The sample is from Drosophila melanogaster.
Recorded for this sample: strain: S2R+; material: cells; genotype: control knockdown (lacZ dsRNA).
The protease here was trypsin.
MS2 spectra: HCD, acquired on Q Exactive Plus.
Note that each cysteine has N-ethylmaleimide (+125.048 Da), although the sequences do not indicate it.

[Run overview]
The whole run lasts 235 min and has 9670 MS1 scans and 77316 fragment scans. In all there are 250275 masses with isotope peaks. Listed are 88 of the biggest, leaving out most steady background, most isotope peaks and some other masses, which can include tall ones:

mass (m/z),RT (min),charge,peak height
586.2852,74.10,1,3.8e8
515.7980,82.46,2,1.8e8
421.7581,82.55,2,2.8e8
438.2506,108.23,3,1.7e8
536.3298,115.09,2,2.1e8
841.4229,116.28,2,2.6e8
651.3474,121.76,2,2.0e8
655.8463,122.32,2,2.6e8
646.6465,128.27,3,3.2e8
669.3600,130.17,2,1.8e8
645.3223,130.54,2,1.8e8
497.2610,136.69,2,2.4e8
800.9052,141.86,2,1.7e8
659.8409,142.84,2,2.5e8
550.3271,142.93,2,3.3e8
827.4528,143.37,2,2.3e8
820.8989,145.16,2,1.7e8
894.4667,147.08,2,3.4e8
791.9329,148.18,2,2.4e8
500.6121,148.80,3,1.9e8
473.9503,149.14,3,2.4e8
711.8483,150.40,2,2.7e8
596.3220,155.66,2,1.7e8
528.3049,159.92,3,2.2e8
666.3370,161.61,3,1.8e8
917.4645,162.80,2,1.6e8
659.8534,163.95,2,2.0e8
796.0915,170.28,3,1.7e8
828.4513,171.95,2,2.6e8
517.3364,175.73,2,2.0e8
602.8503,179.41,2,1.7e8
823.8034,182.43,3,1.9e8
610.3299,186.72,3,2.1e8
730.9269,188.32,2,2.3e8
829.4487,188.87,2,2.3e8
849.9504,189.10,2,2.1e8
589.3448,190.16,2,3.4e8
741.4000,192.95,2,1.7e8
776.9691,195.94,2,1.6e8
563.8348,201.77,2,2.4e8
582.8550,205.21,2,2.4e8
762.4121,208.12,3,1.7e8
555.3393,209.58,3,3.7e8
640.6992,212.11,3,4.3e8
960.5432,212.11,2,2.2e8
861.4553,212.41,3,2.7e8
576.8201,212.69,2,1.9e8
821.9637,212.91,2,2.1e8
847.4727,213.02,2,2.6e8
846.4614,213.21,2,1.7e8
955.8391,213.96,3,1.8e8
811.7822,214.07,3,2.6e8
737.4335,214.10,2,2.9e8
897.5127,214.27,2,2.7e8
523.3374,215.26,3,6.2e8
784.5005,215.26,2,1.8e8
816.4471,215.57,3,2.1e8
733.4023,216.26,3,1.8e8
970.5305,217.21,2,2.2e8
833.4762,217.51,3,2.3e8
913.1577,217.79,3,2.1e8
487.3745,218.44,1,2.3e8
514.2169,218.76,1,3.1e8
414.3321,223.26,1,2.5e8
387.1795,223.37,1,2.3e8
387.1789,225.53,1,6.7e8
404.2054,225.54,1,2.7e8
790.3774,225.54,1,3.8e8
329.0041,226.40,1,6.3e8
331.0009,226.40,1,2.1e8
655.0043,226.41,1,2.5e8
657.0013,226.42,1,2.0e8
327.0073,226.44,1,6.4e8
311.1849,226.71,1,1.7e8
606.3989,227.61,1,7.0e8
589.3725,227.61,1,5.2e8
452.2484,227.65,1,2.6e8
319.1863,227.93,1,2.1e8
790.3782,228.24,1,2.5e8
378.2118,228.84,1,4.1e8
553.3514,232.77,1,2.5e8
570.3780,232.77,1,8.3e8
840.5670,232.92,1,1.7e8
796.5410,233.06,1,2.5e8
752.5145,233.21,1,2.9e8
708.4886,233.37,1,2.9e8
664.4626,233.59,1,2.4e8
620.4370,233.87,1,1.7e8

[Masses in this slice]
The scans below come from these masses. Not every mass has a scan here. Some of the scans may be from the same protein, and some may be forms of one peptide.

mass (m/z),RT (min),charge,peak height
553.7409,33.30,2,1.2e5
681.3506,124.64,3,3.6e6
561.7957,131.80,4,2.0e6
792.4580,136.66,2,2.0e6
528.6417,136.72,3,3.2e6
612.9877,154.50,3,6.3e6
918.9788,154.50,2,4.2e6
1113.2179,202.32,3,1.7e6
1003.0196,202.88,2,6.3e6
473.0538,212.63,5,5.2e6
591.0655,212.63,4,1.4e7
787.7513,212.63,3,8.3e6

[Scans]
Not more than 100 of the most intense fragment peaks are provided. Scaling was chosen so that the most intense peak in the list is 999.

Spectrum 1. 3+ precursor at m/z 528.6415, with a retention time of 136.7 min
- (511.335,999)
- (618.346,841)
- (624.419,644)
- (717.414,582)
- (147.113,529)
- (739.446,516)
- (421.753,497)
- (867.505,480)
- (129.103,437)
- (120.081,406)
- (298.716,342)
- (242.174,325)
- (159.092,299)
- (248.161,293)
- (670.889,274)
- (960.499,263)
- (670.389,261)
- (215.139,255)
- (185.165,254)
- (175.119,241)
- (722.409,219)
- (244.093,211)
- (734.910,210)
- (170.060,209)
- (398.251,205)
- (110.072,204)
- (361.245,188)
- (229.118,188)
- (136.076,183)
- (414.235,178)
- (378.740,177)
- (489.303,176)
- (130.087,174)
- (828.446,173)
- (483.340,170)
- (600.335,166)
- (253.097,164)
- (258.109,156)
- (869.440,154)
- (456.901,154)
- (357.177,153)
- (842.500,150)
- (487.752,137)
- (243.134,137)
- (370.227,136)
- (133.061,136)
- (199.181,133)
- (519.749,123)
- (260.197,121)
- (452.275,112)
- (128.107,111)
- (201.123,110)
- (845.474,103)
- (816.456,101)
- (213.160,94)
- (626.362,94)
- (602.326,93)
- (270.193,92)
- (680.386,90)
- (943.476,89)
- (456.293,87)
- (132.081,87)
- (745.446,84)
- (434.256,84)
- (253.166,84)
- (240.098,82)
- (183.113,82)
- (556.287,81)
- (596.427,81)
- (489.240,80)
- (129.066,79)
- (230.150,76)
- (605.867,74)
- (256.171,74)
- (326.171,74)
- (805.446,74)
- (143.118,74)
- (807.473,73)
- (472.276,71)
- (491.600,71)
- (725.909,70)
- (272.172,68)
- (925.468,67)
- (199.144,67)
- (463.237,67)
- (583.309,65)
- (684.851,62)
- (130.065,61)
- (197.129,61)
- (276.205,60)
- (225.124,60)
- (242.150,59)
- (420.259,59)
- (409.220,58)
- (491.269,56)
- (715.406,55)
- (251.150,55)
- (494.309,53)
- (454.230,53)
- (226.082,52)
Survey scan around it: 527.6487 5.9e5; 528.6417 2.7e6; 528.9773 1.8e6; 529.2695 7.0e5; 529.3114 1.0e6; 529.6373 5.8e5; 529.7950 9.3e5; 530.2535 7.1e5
Fragment ions: 129.10: y1-H2O+ | 130.09: y1-NH3+ | 147.11: y1+ | 197.13: int(IT-H2O) | 201.12: int(LD-CO) | 215.14: int(IT) | 229.12: int(LD) | 230.15: y2-H2O+ | 240.10: int(EQ-H2O) | 242.15: int(QL) | 244.09: int(DQ) | 248.16: y2+ | 253.17: b2-NH3+ | 256.17: b4++ | 258.11: int(EQ) | 270.19: b2+ | 357.18: int(LDQ) | 361.25: y3+ | 370.23: b6++ | 398.25: b3+ | 414.24: y7-H2O++ | 434.26: b7++ | 472.28: y4-NH3+ | 483.34: a4+ | 489.30: y4+ | 494.31: b4-NH3+ | 511.34: b4+ | 596.43: a5+ | 600.34: y5-H2O+ | 618.35: y5+ | 624.42: b5+ | 717.41: y6+ | 739.45: b6+ | 828.45: y7-NH3+ | 845.47: y7+ | 867.51: b7+ | 943.48: y8-NH3+ | 960.50: y8+
Possible peptides:
  IRQLLDQVEQITK (secure, 99%)

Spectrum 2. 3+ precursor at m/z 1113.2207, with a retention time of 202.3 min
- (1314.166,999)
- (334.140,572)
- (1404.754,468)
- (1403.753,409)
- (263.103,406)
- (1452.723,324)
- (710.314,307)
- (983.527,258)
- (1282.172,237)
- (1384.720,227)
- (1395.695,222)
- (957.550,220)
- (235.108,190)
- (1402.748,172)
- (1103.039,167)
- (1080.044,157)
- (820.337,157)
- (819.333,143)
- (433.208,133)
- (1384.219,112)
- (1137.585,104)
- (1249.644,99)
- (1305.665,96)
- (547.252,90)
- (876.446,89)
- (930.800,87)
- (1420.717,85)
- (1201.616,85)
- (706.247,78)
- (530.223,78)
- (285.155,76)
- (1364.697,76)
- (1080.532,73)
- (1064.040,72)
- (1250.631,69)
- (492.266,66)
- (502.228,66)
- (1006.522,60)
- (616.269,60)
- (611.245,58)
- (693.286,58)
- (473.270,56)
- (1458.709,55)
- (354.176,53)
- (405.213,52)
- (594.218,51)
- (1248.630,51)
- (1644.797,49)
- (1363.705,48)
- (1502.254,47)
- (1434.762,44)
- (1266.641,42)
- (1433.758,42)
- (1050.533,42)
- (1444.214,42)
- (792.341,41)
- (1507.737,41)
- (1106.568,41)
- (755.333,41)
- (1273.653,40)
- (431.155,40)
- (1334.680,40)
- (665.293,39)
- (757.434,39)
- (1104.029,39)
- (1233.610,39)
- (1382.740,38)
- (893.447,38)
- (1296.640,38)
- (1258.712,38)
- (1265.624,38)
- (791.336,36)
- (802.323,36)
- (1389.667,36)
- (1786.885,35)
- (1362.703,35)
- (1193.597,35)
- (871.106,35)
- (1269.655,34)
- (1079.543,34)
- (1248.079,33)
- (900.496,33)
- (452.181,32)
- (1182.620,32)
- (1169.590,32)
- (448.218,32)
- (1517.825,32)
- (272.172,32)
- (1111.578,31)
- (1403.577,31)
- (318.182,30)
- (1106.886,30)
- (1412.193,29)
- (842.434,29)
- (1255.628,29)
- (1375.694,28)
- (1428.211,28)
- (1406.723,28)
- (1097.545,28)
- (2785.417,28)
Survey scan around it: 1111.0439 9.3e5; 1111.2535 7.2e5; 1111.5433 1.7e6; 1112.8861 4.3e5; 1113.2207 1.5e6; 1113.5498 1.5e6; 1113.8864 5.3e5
Fragment ions: 235.11: a2+ | 263.10: b2+ | 285.16: int(AVN) | 318.18: int(FAV) | 334.14: b3+ | 354.18: int(PQQ) | 405.21: a4+ | 433.21: b4+ | 448.22: int(AVNY) | 473.27: y4+ | 492.27: y8++ | 530.22: b5-NH3+ | 547.25: b5+ | 693.29: b6-NH3+ | 710.31: b6+ | 757.43: y6+ | 876.45: y15-H2O++ | 983.53: y8+ | 1106.89: precursor-H2O+++ | 1111.58: y9+ | 1137.59: y19++ | 1182.62: y10+ | 1201.62: y20++ | 1265.62: y21++ | 1269.66: y11+ | 1305.67: y22-NH3++ | 1314.17: y22++ | 1382.74: y12+ | 1395.70: y23++ | 1444.21: y24-NH3++ | 1452.72: y24++ | 1502.25: y25++
Possible peptides:
  DFAVNYPQQYDLLQQMLSAQPEQRPQTK via the M+1 peak (secure, 99%)

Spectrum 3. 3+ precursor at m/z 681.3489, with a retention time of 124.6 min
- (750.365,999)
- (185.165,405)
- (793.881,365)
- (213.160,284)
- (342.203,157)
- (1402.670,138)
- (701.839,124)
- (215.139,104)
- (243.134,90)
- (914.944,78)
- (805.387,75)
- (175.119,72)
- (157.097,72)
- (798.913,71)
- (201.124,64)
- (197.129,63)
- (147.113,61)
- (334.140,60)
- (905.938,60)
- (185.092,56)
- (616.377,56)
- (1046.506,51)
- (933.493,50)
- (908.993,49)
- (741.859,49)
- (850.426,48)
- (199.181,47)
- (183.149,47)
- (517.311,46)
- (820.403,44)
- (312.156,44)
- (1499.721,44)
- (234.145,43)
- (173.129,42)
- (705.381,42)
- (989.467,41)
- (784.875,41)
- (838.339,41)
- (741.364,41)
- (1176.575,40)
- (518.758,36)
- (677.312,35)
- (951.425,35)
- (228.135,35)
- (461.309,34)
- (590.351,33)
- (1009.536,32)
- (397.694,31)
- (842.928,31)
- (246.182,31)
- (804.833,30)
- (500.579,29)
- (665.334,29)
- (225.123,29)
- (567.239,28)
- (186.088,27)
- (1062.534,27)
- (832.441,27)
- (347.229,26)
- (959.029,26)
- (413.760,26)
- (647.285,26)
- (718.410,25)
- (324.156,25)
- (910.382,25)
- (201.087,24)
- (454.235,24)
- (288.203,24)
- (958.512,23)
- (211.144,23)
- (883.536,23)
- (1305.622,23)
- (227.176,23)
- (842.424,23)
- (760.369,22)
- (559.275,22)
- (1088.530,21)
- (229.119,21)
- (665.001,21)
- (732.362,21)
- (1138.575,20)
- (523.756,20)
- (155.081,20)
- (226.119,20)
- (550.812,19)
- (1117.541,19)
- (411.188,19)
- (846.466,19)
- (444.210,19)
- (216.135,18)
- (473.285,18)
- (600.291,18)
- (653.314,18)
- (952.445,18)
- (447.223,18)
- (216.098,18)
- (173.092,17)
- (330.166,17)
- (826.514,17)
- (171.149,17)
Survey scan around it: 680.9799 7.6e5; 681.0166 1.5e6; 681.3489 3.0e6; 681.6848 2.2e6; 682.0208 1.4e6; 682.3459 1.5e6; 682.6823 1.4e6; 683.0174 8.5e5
Fragment ions: -
Possible peptides: none found
Part of the spectrum fits: HCEITEIVEQNEKADR, charge 3, m/z 680.32; its peaks: 175.12: y1+ | 732.36: y6+ | 838.34: b6+ | 951.43: b7+ | 989.47: y8+ | 1088.53: y9+

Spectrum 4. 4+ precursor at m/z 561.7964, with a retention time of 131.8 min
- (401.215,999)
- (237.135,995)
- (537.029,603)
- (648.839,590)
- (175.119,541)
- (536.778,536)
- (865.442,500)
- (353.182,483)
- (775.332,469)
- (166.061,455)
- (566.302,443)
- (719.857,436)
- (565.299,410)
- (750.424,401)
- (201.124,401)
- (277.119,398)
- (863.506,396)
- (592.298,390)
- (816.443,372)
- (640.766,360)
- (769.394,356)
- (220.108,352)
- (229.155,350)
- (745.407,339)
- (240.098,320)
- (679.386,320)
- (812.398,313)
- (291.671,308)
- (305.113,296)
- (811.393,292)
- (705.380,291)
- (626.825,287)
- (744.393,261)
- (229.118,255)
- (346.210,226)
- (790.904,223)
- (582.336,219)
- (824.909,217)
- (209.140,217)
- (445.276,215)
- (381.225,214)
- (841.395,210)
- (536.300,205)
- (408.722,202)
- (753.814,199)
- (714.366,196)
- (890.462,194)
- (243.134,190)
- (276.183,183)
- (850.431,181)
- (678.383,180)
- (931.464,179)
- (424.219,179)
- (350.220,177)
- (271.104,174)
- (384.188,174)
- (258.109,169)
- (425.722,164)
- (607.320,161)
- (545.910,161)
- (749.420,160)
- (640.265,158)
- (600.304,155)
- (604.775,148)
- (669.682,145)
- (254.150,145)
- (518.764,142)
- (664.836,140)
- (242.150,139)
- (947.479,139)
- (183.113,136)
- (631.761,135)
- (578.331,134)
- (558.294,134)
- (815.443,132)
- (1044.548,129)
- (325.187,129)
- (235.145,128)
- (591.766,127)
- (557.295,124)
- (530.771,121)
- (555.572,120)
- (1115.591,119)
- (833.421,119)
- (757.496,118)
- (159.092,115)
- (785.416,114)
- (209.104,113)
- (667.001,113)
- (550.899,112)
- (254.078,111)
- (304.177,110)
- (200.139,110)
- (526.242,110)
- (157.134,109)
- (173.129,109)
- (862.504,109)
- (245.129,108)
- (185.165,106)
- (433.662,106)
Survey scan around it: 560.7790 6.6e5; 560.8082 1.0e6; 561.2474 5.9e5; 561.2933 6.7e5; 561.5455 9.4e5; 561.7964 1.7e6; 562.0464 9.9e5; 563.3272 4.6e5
Fragment ions: 209.14: a2+ | 237.14: b2+ | 291.67: y5++ | 346.21: y3+ | 350.22: b3+ | 408.72: y7++ | 445.28: y4+ | 536.78: y19++++ | 537.03: y19++++ isotope | 558.29: y10++ | 578.33: b5+ | 582.34: y5+ | 626.83: y11++ | 669.68: y18+++ | 714.37: b13++ | 719.86: y13++ | 769.39: y14++ | 816.44: y7+ | 824.91: y15-NH3++ | 833.42: y15++ | 931.46: y8+ | 947.48: y17++ | 1044.55: y9+ | 1115.59: y10+
Possible peptides:
  VHLDIQVGEHAIDYAHVAQK via the M+1 peak (secure, 98%)

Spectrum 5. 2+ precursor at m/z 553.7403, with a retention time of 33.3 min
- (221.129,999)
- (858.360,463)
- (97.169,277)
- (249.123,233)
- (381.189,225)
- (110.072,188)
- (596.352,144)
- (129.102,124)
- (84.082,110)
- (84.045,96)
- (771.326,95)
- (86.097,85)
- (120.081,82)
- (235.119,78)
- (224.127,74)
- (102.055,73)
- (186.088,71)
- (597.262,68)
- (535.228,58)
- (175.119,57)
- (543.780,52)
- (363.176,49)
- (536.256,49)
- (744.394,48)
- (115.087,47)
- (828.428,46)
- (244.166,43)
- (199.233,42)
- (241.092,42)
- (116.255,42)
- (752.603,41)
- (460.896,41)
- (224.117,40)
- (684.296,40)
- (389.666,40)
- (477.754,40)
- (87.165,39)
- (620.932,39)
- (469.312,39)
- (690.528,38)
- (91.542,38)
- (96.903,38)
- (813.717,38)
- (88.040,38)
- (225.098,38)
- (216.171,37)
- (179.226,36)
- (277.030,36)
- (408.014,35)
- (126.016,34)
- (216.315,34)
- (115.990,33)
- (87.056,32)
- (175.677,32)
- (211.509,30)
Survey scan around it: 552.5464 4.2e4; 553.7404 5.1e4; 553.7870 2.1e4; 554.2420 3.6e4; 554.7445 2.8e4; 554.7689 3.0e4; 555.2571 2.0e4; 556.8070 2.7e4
Fragment ions: 84.05: Imm-E-H2O | 102.06: Imm-E | 110.07: Imm-H | 120.08: Imm-F | 221.13: a2+ | 235.12: int(PH) | 249.12: b2+ | 363.18: y3-H2O+ | 381.19: y3+ | 684.30: y6+ | 771.33: y7+ | 858.36: y8+
Possible peptides:
  TFSSSSEPHQ (secure, 99%)

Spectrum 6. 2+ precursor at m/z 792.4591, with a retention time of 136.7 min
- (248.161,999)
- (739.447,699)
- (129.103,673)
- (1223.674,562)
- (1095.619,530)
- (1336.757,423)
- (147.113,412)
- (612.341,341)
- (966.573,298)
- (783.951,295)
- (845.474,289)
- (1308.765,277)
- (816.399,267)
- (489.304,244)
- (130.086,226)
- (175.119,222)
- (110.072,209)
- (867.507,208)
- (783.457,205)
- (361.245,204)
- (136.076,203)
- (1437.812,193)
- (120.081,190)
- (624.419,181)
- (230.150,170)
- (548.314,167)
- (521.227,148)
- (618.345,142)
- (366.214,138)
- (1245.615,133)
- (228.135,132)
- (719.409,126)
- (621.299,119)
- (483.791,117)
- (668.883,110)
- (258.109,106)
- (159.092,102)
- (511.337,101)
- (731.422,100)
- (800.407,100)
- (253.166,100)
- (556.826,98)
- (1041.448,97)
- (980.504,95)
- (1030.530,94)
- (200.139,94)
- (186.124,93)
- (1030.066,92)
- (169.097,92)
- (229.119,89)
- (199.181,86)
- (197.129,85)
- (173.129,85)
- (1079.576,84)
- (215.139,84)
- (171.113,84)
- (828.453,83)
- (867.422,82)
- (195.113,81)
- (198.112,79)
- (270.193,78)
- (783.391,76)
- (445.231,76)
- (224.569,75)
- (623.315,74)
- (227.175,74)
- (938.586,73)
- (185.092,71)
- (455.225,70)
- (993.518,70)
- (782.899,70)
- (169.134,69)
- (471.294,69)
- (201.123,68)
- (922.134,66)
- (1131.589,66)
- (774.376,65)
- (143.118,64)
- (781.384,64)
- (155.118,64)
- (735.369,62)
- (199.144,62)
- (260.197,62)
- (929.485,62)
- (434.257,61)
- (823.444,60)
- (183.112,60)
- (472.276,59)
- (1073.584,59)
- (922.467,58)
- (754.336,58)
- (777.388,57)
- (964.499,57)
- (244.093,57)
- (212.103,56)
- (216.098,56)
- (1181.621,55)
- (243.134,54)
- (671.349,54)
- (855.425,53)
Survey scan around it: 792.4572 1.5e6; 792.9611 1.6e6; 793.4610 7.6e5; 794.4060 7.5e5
Same neutral mass as scan 1, in a different charge state and at about the same time. Recurring here: that scan's b7+, b7++, y1+, y2+, y3+, y4+, y5+ and y7+.
Fragment ions: 129.10: y1-H2O+ | 130.09: y1-NH3+ | 147.11: y1+ | 197.13: int(IT-H2O) | 199.18: int(LL-CO) | 200.14: int(QV-CO) | 201.12: int(LD-CO) | 215.14: int(IT) | 216.10: int(DQ-CO) | 227.18: int(LL) | 228.14: int(QV) | 229.12: int(LD) | 230.15: y2-H2O+ | 244.09: int(DQ) | 248.16: y2+ | 253.17: b2-NH3+ | 258.11: int(EQ) | 270.19: b2+ | 361.25: y3+ | 434.26: b7++ | 471.29: y4-H2O+ | 472.28: y4-NH3+ | 483.79: b8++ | 489.30: y4+ | 511.34: b4+ | 548.31: b9++ | 612.34: b10++ | 618.35: y5+ | 624.42: b5+ | 668.88: b11++ | 719.41: b12++ | 739.45: b6+ | 783.46: precursor-H2O++ | 783.95: precursor-NH3++ | 828.45: y7-NH3+ | 845.47: y7+ | 867.51: b7+ | 966.57: b8+ | 1073.58: y9+ | 1095.62: b9+ | 1223.67: b10+ | 1308.77: a11+ | 1336.76: b11+ | 1437.81: b12+
Possible peptides:
  IRQLLDQVEQITK (secure, 99%)

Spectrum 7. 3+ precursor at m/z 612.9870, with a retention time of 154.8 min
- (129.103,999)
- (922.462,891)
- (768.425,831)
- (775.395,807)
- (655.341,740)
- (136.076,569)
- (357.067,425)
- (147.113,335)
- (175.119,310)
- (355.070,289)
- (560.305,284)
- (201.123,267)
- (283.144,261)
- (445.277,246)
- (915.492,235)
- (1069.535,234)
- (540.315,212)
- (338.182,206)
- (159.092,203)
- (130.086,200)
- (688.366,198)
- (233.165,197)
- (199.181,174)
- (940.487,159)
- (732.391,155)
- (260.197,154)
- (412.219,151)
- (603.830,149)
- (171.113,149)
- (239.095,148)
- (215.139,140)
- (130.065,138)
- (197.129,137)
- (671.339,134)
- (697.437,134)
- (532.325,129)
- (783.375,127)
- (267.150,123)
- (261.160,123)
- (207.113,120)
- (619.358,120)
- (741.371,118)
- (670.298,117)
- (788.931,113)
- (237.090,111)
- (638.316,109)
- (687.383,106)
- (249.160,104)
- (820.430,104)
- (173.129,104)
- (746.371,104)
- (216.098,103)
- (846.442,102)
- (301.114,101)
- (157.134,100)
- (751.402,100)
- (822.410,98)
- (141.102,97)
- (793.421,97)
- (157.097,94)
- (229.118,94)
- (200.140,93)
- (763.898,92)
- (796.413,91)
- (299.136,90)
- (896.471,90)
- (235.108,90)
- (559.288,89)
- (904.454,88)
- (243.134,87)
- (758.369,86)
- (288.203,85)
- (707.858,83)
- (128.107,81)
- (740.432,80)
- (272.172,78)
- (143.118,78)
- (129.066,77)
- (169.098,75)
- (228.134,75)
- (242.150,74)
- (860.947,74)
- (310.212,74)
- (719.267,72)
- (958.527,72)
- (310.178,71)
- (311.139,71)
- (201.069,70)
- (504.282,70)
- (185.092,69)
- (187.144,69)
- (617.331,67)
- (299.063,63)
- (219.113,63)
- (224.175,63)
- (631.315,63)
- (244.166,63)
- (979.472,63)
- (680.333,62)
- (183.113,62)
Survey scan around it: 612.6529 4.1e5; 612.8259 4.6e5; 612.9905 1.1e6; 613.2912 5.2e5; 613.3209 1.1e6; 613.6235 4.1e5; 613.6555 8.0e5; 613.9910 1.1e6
Fragment ions: 129.10: y1-H2O+ | 130.09: y1-NH3+ | 147.11: y1+ | 201.12: a2+ | 229.12: b2+ | 260.20: y2+ | 299.14: int(PSN) | 301.11: int(QDG) | 412.22: int(PSNI) | 445.28: y4+ | 559.29: int(PSNIF) | 560.31: y5+ | 638.32: b6-NH3+ | 655.34: b6+ | 671.34: y6-NH3+ | 688.37: y6+ | 740.43: a7+ | 751.40: b7-NH3+ | 758.37: y7-NH3+ | 768.43: b7+ | 775.40: y7+ | 796.41: y14-NH3++ | 904.45: y8-H2O+ | 915.49: b8+ | 922.46: y8+ | 1069.54: y9+
Possible peptides:
  DLKPSNIFFSQDGQIK (secure, 99%)

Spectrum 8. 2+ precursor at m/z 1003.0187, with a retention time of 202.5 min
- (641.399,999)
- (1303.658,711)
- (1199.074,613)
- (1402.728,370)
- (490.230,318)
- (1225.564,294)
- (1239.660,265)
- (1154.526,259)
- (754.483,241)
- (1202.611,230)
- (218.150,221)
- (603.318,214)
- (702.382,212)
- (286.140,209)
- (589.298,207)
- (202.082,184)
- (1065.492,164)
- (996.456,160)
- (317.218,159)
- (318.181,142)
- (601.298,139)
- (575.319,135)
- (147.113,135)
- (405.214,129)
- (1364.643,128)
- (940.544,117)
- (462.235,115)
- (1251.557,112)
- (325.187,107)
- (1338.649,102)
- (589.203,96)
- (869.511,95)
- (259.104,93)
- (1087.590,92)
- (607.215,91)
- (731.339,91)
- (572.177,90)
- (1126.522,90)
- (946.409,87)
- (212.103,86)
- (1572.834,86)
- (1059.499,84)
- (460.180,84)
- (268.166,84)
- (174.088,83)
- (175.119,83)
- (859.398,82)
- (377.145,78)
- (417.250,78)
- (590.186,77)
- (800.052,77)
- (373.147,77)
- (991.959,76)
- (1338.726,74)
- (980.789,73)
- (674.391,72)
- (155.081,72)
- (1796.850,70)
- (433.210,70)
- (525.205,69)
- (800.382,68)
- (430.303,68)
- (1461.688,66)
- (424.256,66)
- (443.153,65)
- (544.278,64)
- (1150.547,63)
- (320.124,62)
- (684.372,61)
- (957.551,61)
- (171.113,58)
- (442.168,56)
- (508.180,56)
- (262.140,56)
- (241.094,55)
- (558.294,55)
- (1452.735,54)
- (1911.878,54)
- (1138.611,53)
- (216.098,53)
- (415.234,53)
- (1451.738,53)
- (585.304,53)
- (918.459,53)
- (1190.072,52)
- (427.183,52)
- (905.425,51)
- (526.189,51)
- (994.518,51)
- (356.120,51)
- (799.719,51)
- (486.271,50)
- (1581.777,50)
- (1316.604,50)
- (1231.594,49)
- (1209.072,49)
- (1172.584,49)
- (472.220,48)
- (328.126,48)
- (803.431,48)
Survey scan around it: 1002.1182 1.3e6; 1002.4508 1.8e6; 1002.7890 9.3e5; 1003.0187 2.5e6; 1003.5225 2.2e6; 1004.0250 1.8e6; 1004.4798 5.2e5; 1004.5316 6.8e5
Fragment ions: 147.11: y1+ | 171.11: b2+ | 212.10: int(PN) | 218.15: y2+ | 286.14: b3+ | 317.22: y3+ | 318.18: int(FGL) | 320.12: int(GDF) | 325.19: int(IPN) | 377.15: int(GDFG) | 405.21: a4+ | 417.25: int(FGLV) | 424.26: int(PNLV) | 430.30: y4+ | 433.21: b4+ | 462.24: a5+ | 472.22: b5-H2O+ | 490.23: b5+ | 575.32: a6+ | 585.30: b6-H2O+ | 603.32: b6+ | 641.40: y6+ | 674.39: a7+ | 684.37: b7-H2O+ | 702.38: b7+ | 754.48: y7+ | 803.43: b8+ | 869.51: y8+ | 918.46: b9+ | 940.54: y9+ | 1065.49: b10+ | 1087.59: y10+ | 1138.61: y11-CH4SO+ | 1202.61: y11+ | 1239.66: y12-CH4SO+ | 1251.56: b12+ | 1303.66: y12+ | 1338.73: y13-CH4SO+ | 1364.64: b13+ | 1402.73: y13+ | 1461.69: b14+ | 1572.83: y15+
Possible peptides:
  IGDFGLVTDM[Oxidation]ADIPNLVAK (secure, 99%)
Likely interfering peptide: NSGNSM[Oxidation]PGLFADSEELLASAHQQCLDK, charge 3, m/z 1001.79; its peaks: 202.08: b2+ | 259.10: b3+ | 262.14: y2+ | 373.15: b4+ | 460.18: b5+ | 607.22: b6+ | 731.34: y5+ | 859.40: y6+ | 996.46: y7+ | 1154.53: y9+ | 1225.56: y10+ | 1338.65: y11+ | 1451.74: y12+ | 1796.85: y15+ | 1911.88: y16+

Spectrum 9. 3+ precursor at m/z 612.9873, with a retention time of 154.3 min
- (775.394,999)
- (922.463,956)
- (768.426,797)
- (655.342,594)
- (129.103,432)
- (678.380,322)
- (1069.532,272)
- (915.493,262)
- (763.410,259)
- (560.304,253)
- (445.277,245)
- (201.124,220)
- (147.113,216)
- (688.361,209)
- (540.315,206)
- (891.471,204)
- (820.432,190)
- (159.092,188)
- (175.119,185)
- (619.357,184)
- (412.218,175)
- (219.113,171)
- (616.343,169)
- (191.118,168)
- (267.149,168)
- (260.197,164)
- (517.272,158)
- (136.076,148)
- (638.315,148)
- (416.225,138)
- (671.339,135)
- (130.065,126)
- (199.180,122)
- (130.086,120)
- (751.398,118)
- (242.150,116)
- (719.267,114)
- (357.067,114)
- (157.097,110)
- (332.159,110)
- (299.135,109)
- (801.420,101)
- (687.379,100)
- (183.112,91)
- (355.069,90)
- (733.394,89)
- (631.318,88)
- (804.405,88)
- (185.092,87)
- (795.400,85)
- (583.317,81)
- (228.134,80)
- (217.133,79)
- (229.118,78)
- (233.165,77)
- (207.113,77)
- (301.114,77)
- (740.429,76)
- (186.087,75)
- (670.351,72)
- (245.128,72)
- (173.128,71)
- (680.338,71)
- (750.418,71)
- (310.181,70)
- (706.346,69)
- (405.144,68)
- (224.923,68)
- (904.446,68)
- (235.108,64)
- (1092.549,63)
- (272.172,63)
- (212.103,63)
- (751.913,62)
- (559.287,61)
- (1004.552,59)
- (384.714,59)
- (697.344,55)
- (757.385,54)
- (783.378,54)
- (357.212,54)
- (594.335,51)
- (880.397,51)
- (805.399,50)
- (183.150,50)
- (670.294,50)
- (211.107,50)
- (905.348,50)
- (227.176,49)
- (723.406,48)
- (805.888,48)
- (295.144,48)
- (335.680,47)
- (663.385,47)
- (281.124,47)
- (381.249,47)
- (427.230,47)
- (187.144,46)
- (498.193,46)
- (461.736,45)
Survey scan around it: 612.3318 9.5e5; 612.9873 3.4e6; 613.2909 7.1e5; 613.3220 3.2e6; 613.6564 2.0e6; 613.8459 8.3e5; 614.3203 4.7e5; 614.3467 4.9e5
The same precursor as scan 7 and at about the same time. The peaks in common include that scan's y1+, y2+, y4+, y5+, y6+, y7+, y8+ and y9+.
Fragment ions: 129.10: y1-H2O+ | 130.09: y1-NH3+ | 147.11: y1+ | 157.10: int(PS-CO) | 185.09: int(PS) | 186.09: int(GQ) | 201.12: a2+ | 207.11: int(FS-CO) | 211.11: b2-H2O+ | 228.13: int(NI) | 229.12: b2+ | 235.11: int(FS) | 242.15: int(QI) | 260.20: y2+ | 267.15: int(FF-CO) | 281.12: int(PSN-H2O) | 295.14: int(FF) | 299.14: int(PSN) | 301.11: int(QDG) | 335.68: y6-H2O++ | 357.21: b3+ | 384.71: b7++ | 412.22: int(PSNI) | 427.23: int(KPSN) | 445.28: y4+ | 461.74: y8++ | 559.29: int(PSNIF) | 560.30: y5+ | 638.32: b6-NH3+ | 655.34: b6+ | 670.35: y6-H2O+ | 671.34: y6-NH3+ | 688.36: y6+ | 740.43: a7+ | 750.42: b7-H2O+ | 751.40: b7-NH3+ | 757.39: y7-H2O+ | 768.43: b7+ | 775.39: y7+ | 904.45: y8-H2O+ | 915.49: b8+ | 922.46: y8+ | 1069.53: y9+
Possible peptides:
  DLKPSNIFFSQDGQIK (secure, 99%)

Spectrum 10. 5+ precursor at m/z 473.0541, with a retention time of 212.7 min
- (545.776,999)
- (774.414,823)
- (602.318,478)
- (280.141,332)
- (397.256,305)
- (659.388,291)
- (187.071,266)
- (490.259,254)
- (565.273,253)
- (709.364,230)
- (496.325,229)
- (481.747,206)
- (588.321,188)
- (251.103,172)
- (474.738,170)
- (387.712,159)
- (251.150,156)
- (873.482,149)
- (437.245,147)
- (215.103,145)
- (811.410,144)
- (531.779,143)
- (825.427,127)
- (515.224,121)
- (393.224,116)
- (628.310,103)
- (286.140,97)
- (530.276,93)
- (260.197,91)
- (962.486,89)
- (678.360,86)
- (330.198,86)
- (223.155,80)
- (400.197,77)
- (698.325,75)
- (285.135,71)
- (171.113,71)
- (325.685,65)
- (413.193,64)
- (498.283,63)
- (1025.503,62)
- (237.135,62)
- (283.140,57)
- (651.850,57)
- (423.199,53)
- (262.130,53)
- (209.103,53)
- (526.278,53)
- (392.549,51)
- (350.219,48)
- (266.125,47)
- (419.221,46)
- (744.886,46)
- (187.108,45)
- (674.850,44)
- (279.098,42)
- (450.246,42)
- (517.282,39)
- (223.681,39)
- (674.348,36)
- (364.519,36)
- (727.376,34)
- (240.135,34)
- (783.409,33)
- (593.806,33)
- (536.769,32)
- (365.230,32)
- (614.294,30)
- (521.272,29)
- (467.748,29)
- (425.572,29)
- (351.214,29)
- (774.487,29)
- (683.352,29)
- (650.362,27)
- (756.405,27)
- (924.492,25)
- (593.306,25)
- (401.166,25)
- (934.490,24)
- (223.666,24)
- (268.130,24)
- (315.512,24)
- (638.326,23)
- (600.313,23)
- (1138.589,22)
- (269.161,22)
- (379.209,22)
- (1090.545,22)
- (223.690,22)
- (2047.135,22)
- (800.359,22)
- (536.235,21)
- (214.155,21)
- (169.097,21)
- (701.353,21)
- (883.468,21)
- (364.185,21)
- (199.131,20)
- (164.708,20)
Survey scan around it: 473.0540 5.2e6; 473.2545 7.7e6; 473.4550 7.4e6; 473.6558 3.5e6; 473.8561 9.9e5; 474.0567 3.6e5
Fragment ions: 171.11: int(IG) | 187.07: int(DA) | 187.11: int(VD-CO) | 199.13: y3++ | 209.10: int(AH) | 215.10: int(VD) | 223.16: int(HI-CO) | 237.14: int(VH) | 251.10: int(DY-CO) | 251.15: int(HI) | 260.20: y2+ | 262.13: b3-H2O+ | 266.13: int(HQ) | 279.10: int(DY) | 280.14: b3+ | 283.14: b6++ | 285.14: int(FH) | 286.14: int(IGD) | 315.51: y8+++ | 330.20: y5++ | 350.22: int(VHL) | 364.19: b10+++ | 365.23: a4+ | 379.21: int(HQI) | 387.71: y6++ | 393.22: b4+ | 397.26: y3+ | 400.20: int(YVH) | 401.17: int(DAVD) | 413.19: int(FHQ) | 423.20: int(HIGD) | 437.25: y7++ | 450.25: b5+ | 481.75: b9++ | 496.33: y4+ | 515.22: int(DYVH) | 521.27: y9-H2O++ | 526.28: int(IFHQ) | 530.28: y9++ | 536.77: b10-H2O++ | 545.78: b10++ | 565.27: b6+ | 593.31: b11-H2O++ | 593.81: b11-NH3++ | 602.32: b11++ | 650.36: a7+ | 651.85: b12++ | 659.39: y5+ | 678.36: b7+ | 701.35: b19+++ | 709.36: b13++ | 744.89: b14++ | 756.41: y6-H2O+ | 774.41: y6+ | 825.43: b8+ | 873.48: y7+ | 934.49: a9+ | 962.49: b9+ | 1090.55: b10+
Possible peptides:
  AAHIGDIFHQIVDAVDYVHLK (secure, 99%)

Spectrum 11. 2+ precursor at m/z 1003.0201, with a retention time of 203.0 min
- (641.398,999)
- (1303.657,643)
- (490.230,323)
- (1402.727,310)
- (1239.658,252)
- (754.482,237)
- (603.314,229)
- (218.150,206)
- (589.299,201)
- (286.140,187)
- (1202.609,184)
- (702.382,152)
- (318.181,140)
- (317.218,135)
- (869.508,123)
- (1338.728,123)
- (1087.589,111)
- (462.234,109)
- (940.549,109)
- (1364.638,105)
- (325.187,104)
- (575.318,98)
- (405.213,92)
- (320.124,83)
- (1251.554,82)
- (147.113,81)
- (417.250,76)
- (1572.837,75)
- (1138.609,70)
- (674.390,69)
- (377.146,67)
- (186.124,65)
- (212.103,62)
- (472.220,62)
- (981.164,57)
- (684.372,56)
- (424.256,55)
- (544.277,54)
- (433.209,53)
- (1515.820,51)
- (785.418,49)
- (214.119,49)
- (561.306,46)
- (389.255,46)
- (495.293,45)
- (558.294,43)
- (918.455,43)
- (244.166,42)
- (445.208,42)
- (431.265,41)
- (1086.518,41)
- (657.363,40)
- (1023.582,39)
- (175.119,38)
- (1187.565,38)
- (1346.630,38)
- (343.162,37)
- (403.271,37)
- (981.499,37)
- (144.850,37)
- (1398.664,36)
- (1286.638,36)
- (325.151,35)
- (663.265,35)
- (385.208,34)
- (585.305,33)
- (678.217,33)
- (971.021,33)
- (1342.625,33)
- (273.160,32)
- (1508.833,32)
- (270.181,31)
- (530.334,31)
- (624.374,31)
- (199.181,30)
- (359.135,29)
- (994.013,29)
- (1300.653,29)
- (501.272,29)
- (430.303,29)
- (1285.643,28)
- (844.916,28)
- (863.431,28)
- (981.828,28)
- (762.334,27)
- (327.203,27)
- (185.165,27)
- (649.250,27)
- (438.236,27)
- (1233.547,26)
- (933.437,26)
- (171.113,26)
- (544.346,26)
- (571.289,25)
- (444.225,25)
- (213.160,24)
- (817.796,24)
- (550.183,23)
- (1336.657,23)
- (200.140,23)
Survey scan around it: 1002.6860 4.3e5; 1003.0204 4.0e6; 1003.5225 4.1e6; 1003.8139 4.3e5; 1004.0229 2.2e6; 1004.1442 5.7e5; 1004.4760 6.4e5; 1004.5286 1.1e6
The same precursor as scan 8 and at about the same time. Shared peaks include scan 8's y7+, y8+, y9+, y10+, y11+, y12+, y13+ and y15+.
Fragment ions: 147.11: y1+ | 171.11: b2+ | 185.17: int(LV-CO) | 200.14: y2-H2O+ | 212.10: int(PN) | 213.16: int(LV) | 218.15: y2+ | 270.18: int(GLV) | 286.14: b3+ | 317.22: y3+ | 318.18: int(FGL) | 320.12: int(GDF) | 325.19: int(IPN) | 327.20: int(NLV) | 377.15: int(GDFG) | 405.21: a4+ | 417.25: int(FGLV) | 424.26: int(PNLV) | 430.30: y4+ | 433.21: b4+ | 462.23: a5+ | 472.22: b5-H2O+ | 490.23: b5+ | 495.29: int(PNLVA) | 544.35: y5+ | 575.32: a6+ | 585.31: b6-H2O+ | 603.31: b6+ | 624.37: y6-NH3+ | 641.40: y6+ | 674.39: a7+ | 684.37: b7-H2O+ | 702.38: b7+ | 754.48: y7+ | 785.42: b8-H2O+ | 869.51: y8+ | 918.46: b9+ | 940.55: y9+ | 971.02: precursor-CH4SO++ | 994.01: precursor-H2O++ | 1023.58: y10-CH4SO+ | 1087.59: y10+ | 1138.61: y11-CH4SO+ | 1187.57: b12-CH4SO+ | 1202.61: y11+ | 1233.55: b12-H2O+ | 1239.66: y12-CH4SO+ | 1251.55: b12+ | 1285.64: y12-H2O+ | 1286.64: y12-NH3+ | 1303.66: y12+ | 1338.73: y13-CH4SO+ | 1346.63: b13-H2O+ | 1364.64: b13+ | 1402.73: y13+ | 1508.83: y15-CH4SO+ | 1515.82: y14+ | 1572.84: y15+
Possible peptides:
  IGDFGLVTDM[Oxidation]ADIPNLVAK (secure, 99%)

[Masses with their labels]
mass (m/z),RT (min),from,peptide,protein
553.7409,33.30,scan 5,TFSSSSEPHQ,PEK
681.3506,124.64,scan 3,unknown,-
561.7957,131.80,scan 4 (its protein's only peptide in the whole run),VHLDIQVGEHAIDYAHVAQK via the M+1 peak,eca (rests on one peptide)
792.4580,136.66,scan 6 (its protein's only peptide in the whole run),IRQLLDQVEQITK,eca (rests on one peptide)
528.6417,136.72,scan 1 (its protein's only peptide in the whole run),IRQLLDQVEQITK,eca (rests on one peptide)
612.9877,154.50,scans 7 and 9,DLKPSNIFFSQDGQIK,PEK
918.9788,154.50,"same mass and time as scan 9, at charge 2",DLKPSNIFFSQDGQIK,PEK
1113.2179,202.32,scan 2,DFAVNYPQQYDLLQQMLSAQPEQRPQTK via the M+1 peak,PEK
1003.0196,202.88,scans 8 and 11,IGDFGLVTDM[Oxidation]ADIPNLVAK,PEK
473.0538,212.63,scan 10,AAHIGDIFHQIVDAVDYVHLK,PEK
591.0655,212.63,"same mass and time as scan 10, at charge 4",AAHIGDIFHQIVDAVDYVHLK,PEK
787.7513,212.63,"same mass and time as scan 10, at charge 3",AAHIGDIFHQIVDAVDYVHLK,PEK

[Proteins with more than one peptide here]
- Scans 1, 4 and 6: 2 peptides of Transmembrane emp24 domain-containing protein eca (eca, Q9I7K5). These scans cover residues 120-139 and 149-161 of its 216 residues.
- Scans 2, 5, 7, 8, 9, 10 and 11: 5 peptides of Eukaryotic translation initiation factor 2-alpha kinase (PEK, Q9NIV1). These scans cover residues 954-974, 980-1014, 1088-1115 and 1153-1162 of its 1162 residues.